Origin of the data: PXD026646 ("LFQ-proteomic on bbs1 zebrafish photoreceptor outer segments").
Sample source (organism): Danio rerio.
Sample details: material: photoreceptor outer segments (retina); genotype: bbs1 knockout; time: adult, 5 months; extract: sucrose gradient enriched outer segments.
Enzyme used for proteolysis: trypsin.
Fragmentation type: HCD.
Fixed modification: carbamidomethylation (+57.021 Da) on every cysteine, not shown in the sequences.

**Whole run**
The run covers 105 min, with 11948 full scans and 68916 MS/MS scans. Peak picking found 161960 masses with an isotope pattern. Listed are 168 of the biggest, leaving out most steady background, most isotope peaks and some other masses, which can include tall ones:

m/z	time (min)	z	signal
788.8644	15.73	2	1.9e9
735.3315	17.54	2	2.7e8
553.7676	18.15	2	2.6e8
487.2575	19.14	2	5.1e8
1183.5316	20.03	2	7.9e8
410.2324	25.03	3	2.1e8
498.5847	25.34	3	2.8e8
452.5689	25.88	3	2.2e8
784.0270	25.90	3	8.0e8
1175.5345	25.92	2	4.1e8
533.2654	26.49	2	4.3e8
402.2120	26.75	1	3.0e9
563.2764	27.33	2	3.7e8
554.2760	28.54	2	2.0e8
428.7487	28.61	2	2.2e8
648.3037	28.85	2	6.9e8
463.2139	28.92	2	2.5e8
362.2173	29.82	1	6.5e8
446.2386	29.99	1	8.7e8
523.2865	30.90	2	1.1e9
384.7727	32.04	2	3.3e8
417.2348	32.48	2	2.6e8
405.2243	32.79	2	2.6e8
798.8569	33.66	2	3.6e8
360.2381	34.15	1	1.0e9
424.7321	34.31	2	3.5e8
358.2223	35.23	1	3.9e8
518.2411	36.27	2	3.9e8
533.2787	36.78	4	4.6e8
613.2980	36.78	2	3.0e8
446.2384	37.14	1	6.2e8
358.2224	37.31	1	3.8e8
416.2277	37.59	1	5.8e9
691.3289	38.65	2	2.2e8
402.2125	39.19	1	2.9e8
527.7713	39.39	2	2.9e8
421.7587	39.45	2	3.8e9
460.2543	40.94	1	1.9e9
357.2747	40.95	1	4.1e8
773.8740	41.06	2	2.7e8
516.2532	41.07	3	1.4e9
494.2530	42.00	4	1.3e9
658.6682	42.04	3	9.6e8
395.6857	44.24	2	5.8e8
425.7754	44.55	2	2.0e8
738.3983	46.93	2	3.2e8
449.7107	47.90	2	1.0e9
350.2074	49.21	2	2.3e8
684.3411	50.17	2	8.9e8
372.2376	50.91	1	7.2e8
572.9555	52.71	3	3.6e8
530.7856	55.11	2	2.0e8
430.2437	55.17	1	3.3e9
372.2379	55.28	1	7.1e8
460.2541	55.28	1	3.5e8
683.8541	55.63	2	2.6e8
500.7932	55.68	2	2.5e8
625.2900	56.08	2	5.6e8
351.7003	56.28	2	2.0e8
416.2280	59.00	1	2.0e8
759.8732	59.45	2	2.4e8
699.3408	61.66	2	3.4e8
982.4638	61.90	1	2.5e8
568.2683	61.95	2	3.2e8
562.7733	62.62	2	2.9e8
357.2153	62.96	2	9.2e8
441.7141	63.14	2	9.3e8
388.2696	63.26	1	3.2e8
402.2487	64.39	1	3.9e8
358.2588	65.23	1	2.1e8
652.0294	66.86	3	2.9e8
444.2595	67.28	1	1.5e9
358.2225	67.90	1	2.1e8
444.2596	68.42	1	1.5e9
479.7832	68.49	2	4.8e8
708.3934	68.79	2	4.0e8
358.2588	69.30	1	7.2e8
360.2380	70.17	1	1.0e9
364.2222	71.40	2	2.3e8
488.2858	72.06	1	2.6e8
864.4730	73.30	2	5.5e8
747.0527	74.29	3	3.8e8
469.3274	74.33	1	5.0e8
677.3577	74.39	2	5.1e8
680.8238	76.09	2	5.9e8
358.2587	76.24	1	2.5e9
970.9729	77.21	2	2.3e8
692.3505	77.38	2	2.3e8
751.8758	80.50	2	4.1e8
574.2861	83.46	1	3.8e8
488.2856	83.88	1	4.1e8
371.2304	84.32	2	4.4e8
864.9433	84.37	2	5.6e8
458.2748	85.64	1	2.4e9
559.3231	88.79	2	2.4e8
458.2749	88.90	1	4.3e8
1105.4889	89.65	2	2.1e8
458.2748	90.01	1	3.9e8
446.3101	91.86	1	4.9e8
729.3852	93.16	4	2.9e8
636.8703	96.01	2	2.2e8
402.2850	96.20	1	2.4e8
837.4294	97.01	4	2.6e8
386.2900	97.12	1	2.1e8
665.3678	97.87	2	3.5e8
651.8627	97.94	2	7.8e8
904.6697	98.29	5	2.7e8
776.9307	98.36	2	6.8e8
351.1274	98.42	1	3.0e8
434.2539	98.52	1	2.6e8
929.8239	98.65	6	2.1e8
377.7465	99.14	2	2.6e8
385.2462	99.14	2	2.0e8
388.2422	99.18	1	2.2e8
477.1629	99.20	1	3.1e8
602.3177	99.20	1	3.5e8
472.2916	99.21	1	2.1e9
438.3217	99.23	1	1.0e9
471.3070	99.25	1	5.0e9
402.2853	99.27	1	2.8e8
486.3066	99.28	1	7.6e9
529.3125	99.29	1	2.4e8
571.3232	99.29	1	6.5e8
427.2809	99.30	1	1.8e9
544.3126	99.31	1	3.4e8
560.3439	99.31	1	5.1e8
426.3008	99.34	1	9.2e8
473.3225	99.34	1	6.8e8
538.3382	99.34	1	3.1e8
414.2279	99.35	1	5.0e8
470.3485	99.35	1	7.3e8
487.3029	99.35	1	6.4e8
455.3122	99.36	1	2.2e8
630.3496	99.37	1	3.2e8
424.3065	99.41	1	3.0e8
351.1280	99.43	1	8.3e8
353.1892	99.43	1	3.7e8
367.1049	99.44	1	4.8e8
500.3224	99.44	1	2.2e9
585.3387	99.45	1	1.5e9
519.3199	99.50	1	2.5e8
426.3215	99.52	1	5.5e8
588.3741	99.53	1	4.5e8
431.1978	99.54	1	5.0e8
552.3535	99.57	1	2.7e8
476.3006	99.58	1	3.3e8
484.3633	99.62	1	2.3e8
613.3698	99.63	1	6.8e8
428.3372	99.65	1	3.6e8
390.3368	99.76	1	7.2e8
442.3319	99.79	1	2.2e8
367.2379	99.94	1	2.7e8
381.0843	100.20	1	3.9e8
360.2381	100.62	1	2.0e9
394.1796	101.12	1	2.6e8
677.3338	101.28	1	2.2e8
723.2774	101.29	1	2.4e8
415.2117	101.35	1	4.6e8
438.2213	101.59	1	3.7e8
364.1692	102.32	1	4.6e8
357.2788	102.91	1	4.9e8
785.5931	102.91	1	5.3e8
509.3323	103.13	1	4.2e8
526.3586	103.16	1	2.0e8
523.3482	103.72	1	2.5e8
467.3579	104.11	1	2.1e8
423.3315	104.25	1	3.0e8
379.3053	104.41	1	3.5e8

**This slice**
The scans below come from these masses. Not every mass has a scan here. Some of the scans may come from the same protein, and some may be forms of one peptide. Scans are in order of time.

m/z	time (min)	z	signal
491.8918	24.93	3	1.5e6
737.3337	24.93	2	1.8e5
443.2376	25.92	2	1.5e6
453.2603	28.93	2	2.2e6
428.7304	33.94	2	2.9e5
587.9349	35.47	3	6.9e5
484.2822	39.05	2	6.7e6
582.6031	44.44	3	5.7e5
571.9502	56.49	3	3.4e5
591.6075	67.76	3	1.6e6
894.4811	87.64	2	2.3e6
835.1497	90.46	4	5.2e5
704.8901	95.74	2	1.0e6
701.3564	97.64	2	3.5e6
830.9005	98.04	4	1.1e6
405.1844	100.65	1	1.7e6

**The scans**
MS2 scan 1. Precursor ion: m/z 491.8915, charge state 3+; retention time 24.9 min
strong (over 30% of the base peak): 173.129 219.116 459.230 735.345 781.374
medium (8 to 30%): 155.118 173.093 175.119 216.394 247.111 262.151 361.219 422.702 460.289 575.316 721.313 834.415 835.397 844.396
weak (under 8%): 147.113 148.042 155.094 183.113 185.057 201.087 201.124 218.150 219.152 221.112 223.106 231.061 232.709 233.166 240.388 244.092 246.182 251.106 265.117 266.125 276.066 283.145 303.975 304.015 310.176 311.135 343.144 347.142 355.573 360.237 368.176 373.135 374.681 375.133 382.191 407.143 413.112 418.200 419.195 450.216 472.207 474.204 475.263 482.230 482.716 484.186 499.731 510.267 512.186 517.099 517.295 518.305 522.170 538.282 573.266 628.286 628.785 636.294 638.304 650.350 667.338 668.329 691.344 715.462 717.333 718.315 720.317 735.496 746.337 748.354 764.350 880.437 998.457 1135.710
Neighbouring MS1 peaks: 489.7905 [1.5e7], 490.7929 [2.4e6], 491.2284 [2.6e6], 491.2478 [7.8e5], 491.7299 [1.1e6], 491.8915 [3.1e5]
Explained peaks: 835.397 y8, 175.119 y1, 173.093 a2, 628.785 y11-NH3²⁺, 418.200 y8²⁺, 499.731 y9²⁺, 201.087 b2, 748.354 y7, 628.286 y11-H2O²⁺, 998.457 y9, 374.681 y7²⁺, 573.266 y10²⁺, 360.237 y3, 311.135 b3-H2O, 691.344 y6, 475.263 y4
Suggested sequence: AEQFYSGDTDGKR (highly likely)
Source protein: 2-oxoglutarate dehydrogenase complex component E1 (ogdha, A0A8M2BJT5)
Apparently also in the isolation window: M(ox)VCDVVSR/2 at m/z 491.23, with 247.111 b2, 262.151 y2, 361.219 y3, 407.143 b3, 460.289 y4, 522.170 b4, 575.316 y5, 735.345 y6, 834.415 y7

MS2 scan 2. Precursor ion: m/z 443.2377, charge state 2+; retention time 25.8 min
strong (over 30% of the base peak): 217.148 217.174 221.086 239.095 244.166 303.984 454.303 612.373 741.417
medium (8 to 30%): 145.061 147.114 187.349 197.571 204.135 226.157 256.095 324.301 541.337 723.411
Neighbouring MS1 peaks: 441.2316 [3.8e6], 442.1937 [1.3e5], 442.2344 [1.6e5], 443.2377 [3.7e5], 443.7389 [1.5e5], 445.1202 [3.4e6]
Explained peaks: 244.166 y2, 612.373 y6, 454.303 y4, 741.417 y7, 145.061 b2, 541.337 y5, 147.114 y1, 256.095 b3-H2O, 723.411 y7-H2O, 226.157 y2-H2O
Suggested sequence: GSEASPLPK (almost certain)
Source protein: Membrane-associated progesterone receptor component 2 (pgrmc2, Q7SZC7)

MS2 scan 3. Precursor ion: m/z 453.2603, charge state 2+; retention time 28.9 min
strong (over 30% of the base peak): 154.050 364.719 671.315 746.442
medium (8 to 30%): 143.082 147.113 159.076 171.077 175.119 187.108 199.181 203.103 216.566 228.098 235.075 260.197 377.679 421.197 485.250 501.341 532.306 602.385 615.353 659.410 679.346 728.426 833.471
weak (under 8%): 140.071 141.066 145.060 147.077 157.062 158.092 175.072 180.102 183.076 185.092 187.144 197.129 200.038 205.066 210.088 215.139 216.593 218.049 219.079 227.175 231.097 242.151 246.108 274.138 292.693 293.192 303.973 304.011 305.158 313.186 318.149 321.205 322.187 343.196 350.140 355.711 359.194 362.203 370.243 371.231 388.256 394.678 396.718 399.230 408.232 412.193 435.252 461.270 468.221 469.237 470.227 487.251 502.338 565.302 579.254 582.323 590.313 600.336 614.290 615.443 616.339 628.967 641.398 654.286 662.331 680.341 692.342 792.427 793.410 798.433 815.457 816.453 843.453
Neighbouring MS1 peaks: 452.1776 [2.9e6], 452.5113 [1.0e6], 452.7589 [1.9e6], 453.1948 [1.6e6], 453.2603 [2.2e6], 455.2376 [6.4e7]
Explained peaks: 364.719 y7-CH4SO²⁺, 679.346 y6, 199.181 a2, 147.113 y1, 532.306 y5, 728.426 y7-CH4SO, 792.427 y7, 396.718 y7²⁺, 362.203 y3, 227.175 b2, 461.270 y4
Suggested sequence: ILM(ox)AVNTK (highly likely)
Source protein: Membrane-associated progesterone receptor component 2 (pgrmc2, Q7SZC7)

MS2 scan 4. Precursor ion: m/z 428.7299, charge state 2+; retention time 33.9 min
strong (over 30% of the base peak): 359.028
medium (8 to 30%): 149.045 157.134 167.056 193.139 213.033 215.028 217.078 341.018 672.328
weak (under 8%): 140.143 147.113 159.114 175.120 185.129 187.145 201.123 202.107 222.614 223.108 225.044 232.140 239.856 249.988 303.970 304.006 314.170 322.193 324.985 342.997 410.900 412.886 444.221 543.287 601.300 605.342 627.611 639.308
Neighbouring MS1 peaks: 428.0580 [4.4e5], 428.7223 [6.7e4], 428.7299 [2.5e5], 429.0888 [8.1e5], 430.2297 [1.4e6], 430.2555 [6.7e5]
Explained peaks: 157.134 a2, 672.328 y6, 444.221 y4, 185.129 b2, 232.140 y2, 543.287 y5, 175.120 y1, 314.170 b3, 222.614 y4²⁺
Suggested sequence: ALEVPDGR (highly likely)
Source protein: Glucocorticoid induced 1a (glcci1a, A1L1Q3)

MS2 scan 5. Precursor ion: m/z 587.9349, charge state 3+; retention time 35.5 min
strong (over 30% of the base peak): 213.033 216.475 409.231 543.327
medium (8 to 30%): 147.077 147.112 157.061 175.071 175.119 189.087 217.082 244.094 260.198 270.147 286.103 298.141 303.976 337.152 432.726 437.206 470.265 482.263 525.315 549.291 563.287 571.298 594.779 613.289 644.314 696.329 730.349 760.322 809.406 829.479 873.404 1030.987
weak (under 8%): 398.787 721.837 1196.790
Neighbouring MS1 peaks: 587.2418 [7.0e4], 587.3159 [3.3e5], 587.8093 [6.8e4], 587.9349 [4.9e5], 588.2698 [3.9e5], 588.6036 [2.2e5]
Explained peaks: 409.231 y3, 760.322 y6, 613.289 y5, 809.406 y7-CH4SO, 873.404 y7, 147.077 a2, 175.119 y1, 175.071 b2, 286.103 b3-H2O, 437.206 y7²⁺, 594.779 y10²⁺, 696.329 y6-CH4SO, 157.061 b2-H2O, 549.291 y5-CH4SO, 644.314 y11²⁺
Suggested sequence: SSENGVDTVIM(ox)GM(ox)PHR (almost certain)
Source protein: 2-oxoglutarate dehydrogenase complex component E1 (ogdha, A0A8M2BJT5)

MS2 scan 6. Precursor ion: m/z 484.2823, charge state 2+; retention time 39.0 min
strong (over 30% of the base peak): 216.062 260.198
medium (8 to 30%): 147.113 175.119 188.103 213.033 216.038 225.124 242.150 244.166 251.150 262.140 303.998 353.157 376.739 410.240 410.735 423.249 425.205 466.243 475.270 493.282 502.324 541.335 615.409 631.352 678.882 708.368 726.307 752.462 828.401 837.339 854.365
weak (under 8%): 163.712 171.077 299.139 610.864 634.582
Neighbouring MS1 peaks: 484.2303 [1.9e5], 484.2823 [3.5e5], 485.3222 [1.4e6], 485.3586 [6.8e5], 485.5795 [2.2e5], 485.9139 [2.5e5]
Explained peaks: 260.198 y2, 147.113 y1, 752.462 y6, 615.409 y5, 376.739 y6²⁺, 708.368 b6, 353.157 b3, 502.324 y4, 188.103 a2, 466.243 b4
Suggested sequence: NTHLLELK (almost certain)
Source protein: 2-oxoglutarate dehydrogenase complex component E1 (ogdha, A0A8M2BJT5)

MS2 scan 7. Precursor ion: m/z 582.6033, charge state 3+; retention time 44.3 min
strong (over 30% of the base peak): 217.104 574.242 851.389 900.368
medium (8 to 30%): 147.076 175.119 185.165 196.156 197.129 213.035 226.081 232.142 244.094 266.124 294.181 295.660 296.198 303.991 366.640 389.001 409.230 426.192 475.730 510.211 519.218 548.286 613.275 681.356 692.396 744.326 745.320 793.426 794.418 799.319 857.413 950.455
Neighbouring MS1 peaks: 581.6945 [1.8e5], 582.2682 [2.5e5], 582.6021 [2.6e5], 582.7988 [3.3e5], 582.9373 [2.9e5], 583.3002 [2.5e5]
Against scan 5, this peptide measures about 15.99 Da lighter. Recurring here: scan 5's y1 and y3. Shifted by that mass: that scan's y6 to 744.326, y7 to 857.413.
Explained peaks: 574.242 b6, 857.413 y7, 409.230 y3, 175.119 y1, 744.326 y6, 147.076 a2
Suggested sequence: SSENGVDTVIMGM(ox)PHR (more likely than not) / SSENGVDTVIM(ox)GMPHR (less likely)
The doubt is over which residue is modified.
Source protein: 2-oxoglutarate dehydrogenase complex component E1 (ogdha, A0A8M2BJT5)

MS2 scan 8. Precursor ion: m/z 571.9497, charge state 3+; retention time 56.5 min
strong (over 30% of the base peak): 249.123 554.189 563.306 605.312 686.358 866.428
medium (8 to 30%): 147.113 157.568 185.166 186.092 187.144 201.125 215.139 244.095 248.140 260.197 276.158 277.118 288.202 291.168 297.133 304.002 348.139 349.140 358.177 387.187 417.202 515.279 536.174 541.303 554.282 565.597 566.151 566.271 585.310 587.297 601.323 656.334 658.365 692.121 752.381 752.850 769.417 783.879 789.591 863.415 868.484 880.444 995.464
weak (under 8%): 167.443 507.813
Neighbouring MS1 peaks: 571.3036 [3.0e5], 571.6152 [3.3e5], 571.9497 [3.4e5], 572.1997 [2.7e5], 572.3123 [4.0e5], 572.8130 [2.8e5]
Explained peaks: 249.123 a2, 686.358 b6, 605.312 y5, 752.381 y6, 277.118 b2, 417.202 b7²⁺, 863.415 y7-NH3, 147.113 y1, 387.187 y3-H2O, 587.297 b5, 880.444 y7, 276.158 y2, 783.879 b13²⁺, 658.365 a6
Suggested sequence: FERPGVM(ox)QFSLEEK with an M+1 precursor (almost certain)
Source protein: 2-oxoglutarate dehydrogenase complex component E1 (ogdha, A0A8M2BJT5)

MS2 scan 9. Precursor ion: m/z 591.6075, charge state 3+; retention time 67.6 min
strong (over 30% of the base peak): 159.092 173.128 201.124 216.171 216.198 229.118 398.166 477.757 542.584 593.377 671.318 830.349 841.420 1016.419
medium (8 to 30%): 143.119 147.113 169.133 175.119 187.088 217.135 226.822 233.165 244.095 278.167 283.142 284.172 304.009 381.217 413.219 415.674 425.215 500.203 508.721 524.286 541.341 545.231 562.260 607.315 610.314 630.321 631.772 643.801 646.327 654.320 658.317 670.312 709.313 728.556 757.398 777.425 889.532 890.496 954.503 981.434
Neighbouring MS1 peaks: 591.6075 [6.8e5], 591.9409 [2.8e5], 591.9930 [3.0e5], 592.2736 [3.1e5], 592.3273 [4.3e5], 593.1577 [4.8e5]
Explained peaks: 1016.419 y7, 159.092 immonium W, 830.349 y6, 398.166 int PNAD, 542.584 y13³⁺, 658.317 b6, 284.172 y2, 670.312 y5, 757.398 b7, 283.142 int PNA, 500.203 y7-NH3²⁺, 147.113 y1, 545.231 b5, 413.219 y3, 508.721 y7²⁺, 630.321 a6, 217.135 a2, 415.674 y6²⁺
Suggested sequence: FPNADLVWCQEEHK (almost certain)
Source protein: 2-oxoglutarate dehydrogenase complex component E1 (ogdha, A0A8M2BJT5)
Apparently also in the isolation window: EVLGIM(ox)VSYR/2 at m/z 591.81, with 175.119 y1, 229.118 b2, 425.215 y3, 524.286 y4, 671.318 y5, 841.420 y7, 954.503 y8

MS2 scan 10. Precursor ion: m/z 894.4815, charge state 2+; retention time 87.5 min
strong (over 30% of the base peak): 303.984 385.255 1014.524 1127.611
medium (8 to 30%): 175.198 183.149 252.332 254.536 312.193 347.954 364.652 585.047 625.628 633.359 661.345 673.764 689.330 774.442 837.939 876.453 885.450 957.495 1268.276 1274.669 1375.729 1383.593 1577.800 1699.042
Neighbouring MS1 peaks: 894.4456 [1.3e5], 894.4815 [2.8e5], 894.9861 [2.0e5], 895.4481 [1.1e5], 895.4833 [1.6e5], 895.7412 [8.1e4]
Explained peaks: 1014.524 y10, 1127.611 y11, 385.255 y3, 1274.669 y12, 1577.800 y15, 957.495 y9, 1375.729 y13, 661.345 b6, 774.442 b7, 837.939 y16²⁺, 183.149 a2, 312.193 b3, 633.359 a6
Suggested sequence: LPTTTFIGGDESALPLR (almost certain)
Source protein: 2-oxoglutarate dehydrogenase complex component E1 (ogdha, A0A8M2BJT5)

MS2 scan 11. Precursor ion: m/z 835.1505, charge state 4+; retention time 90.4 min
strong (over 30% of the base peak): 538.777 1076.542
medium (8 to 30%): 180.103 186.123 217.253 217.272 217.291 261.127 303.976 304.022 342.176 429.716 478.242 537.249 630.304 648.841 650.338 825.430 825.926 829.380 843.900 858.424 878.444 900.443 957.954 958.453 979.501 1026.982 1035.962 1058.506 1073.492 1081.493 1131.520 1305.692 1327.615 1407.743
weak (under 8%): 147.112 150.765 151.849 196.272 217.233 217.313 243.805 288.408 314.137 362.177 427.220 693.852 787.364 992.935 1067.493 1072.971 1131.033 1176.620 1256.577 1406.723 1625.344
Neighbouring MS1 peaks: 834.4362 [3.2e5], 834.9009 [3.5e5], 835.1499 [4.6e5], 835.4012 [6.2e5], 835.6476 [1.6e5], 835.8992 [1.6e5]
Explained peaks: 1076.542 y10, 538.777 y10²⁺, 858.424 b8, 843.900 b16²⁺, 650.338 y6, 429.716 b8²⁺, 1081.493 b20²⁺, 958.453 b18²⁺ isotope, 878.444 y8, 900.443 b17²⁺, 537.249 y5, 478.242 b9²⁺, 957.954 b18²⁺, 261.127 int IM(ox), 630.304 b6, 979.501 y9, 1131.033 b21²⁺, 1072.971 b20-NH3²⁺, 314.137 b3-H2O, 427.220 int PTDI, 147.112 y1
Suggested sequence: GHHVAQLDPLGIM(ox)DADLDSCVPTDIITSSDK with an M+1 precursor (highly likely)
Source protein: 2-oxoglutarate dehydrogenase complex component E1 (ogdha, A0A8M2BJT5)

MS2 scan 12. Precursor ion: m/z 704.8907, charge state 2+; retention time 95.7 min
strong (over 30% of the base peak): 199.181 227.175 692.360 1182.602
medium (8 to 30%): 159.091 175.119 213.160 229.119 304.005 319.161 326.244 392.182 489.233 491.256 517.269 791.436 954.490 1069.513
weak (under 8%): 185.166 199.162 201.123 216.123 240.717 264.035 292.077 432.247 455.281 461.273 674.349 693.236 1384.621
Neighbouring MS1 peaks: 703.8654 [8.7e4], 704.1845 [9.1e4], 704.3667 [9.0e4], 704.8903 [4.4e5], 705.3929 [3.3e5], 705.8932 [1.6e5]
Explained peaks: 692.360 y6, 199.181 a2, 227.175 b2, 1182.602 y10, 1069.513 y9, 954.490 y8, 392.182 int LDY, 319.161 y3, 791.436 y7, 229.119 int LD, 489.233 int PYIN(deam), 432.247 y4, 201.123 int LD-CO, 455.281 b4
Suggested sequence: LILDYVPYIN(deam)GK (highly likely)
Source protein: Cytochrome b-c1 complex subunit 10 (si:ch1073-325m22.2, A0A8M1NX84)

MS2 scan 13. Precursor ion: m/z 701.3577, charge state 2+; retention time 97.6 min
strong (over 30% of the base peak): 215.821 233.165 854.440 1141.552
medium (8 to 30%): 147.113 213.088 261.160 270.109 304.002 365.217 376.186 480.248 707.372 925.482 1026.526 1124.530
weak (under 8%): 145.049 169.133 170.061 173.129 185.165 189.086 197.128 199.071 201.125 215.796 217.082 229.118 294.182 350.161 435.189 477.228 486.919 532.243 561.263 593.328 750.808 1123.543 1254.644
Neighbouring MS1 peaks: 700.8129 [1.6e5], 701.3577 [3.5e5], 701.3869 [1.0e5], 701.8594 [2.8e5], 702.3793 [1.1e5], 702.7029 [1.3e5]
Explained peaks: 233.165 a2, 1141.552 y10, 854.440 y7, 925.482 y8, 1026.526 y9, 261.160 b2, 376.186 b3, 707.372 y6, 480.248 y4, 365.217 y3, 147.113 y1, 1124.530 y10-NH3, 217.082 int DT, 593.328 y5, 1123.543 y10-H2O, 1254.644 y11, 201.125 int LD-CO, 294.182 y2, 477.228 b4, 199.071 int DT-H2O, 229.118 int LD, 435.189 int DTAF, 189.086 int DT-CO
Suggested sequence: FLDTAFNLDAFK (almost certain)
Source protein: 2-oxoglutarate dehydrogenase complex component E1 (ogdha, A0A8M2BJT5)

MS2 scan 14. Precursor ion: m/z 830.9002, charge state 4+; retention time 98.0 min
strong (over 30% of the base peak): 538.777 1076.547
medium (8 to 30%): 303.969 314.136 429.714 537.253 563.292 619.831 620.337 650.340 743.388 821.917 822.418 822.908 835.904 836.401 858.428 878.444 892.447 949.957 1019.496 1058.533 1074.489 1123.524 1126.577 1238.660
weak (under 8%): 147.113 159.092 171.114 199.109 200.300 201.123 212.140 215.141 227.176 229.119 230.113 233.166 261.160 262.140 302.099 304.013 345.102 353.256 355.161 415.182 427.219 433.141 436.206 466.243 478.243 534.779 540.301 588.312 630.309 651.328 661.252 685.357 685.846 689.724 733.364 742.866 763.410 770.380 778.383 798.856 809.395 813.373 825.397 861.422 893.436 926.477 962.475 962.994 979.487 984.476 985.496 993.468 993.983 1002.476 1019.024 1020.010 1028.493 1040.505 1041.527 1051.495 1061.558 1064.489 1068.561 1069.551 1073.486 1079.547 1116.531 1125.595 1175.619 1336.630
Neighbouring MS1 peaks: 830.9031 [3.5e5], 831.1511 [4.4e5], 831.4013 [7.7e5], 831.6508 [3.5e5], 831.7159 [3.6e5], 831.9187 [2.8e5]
Explained peaks: 1076.547 y10, 538.777 y10²⁺, 858.428 b8, 620.337 b12²⁺ isotope, 836.401 b16²⁺ isotope, 619.831 b12²⁺, 878.444 y8, 835.904 b16²⁺, 537.253 y5, 650.340 y6, 892.447 b17²⁺, 563.292 b11²⁺, 949.957 b18²⁺, 743.388 b7, 429.714 b8²⁺, 1058.533 y10-H2O, 314.136 b3-H2O, 1238.660 b12, 778.383 b15²⁺, 742.866 b14²⁺, 436.206 y4, 984.476 b19-H2O²⁺, 1175.619 y11, 979.487 y9, 588.312 y11²⁺, 534.779 b10²⁺, 427.219 int PTDI, 1125.595 b11, 478.243 b9²⁺, 171.114 int VA, 229.119 int LD, 685.357 b13²⁺, 993.468 b19²⁺, 147.113 y1, 763.410 y7, 1073.486 b20²⁺, 1064.489 b20-H2O²⁺, 433.141 int MDAD, 201.123 int LD-CO, 1068.561 b10, 962.475 b27³⁺, 199.109 int PT, 630.309 b6, 861.422 y8-NH3, 415.182 int DADL, 302.099 int DAD, 227.176 int II, 540.301 int PTDII, 215.141 int IT, 262.140 y2
Suggested sequence: GHHVAQLDPLGIMDADLDSCVPTDIITSSDK (almost certain)
Source protein: 2-oxoglutarate dehydrogenase complex component E1 (ogdha, A0A8M2BJT5)

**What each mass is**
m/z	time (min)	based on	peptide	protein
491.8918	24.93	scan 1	AEQFYSGDTDGKR	ogdha
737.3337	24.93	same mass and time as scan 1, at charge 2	AEQFYSGDTDGKR	ogdha
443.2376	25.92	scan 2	GSEASPLPK	pgrmc2
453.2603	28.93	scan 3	ILM(ox)AVNTK	pgrmc2
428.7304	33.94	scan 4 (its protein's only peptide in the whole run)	ALEVPDGR	glcci1a (rests on one peptide)
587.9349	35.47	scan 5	SSENGVDTVIM(ox)GM(ox)PHR	ogdha
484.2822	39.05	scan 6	NTHLLELK	ogdha
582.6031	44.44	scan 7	SSENGVDTVIMGM(ox)PHR (site uncertain)	ogdha
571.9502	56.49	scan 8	FERPGVM(ox)QFSLEEK with an M+1 precursor	ogdha
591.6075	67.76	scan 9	FPNADLVWCQEEHK	ogdha
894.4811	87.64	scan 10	LPTTTFIGGDESALPLR	ogdha
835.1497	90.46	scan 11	GHHVAQLDPLGIM(ox)DADLDSCVPTDIITSSDK with an M+1 precursor	ogdha
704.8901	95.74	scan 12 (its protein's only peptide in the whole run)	LILDYVPYIN(deam)GK	Cytochrome b-c1 complex subunit 10 (A0A8M1NX84) (rests on one peptide)
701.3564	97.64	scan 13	FLDTAFNLDAFK	ogdha
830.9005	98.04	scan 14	GHHVAQLDPLGIMDADLDSCVPTDIITSSDK	ogdha
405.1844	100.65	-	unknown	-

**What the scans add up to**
- Scans 1, 5, 6, 7, 8, 9, 10, 11, 13 and 14: 8 peptides of 2-oxoglutarate dehydrogenase complex component E1 (ogdha, A0A8M2BJT5). These scans cover residues 141-171, 220-236, 270-283, 329-344, 422-434, 979-992, 1031-1038 and 1040-1051 of its 1054 residues.
- Scans 2 and 3: 2 peptides of Membrane-associated progesterone receptor component 2 (pgrmc2, Q7SZC7). These scans cover residues 67-75 and 97-104 of its 201 residues.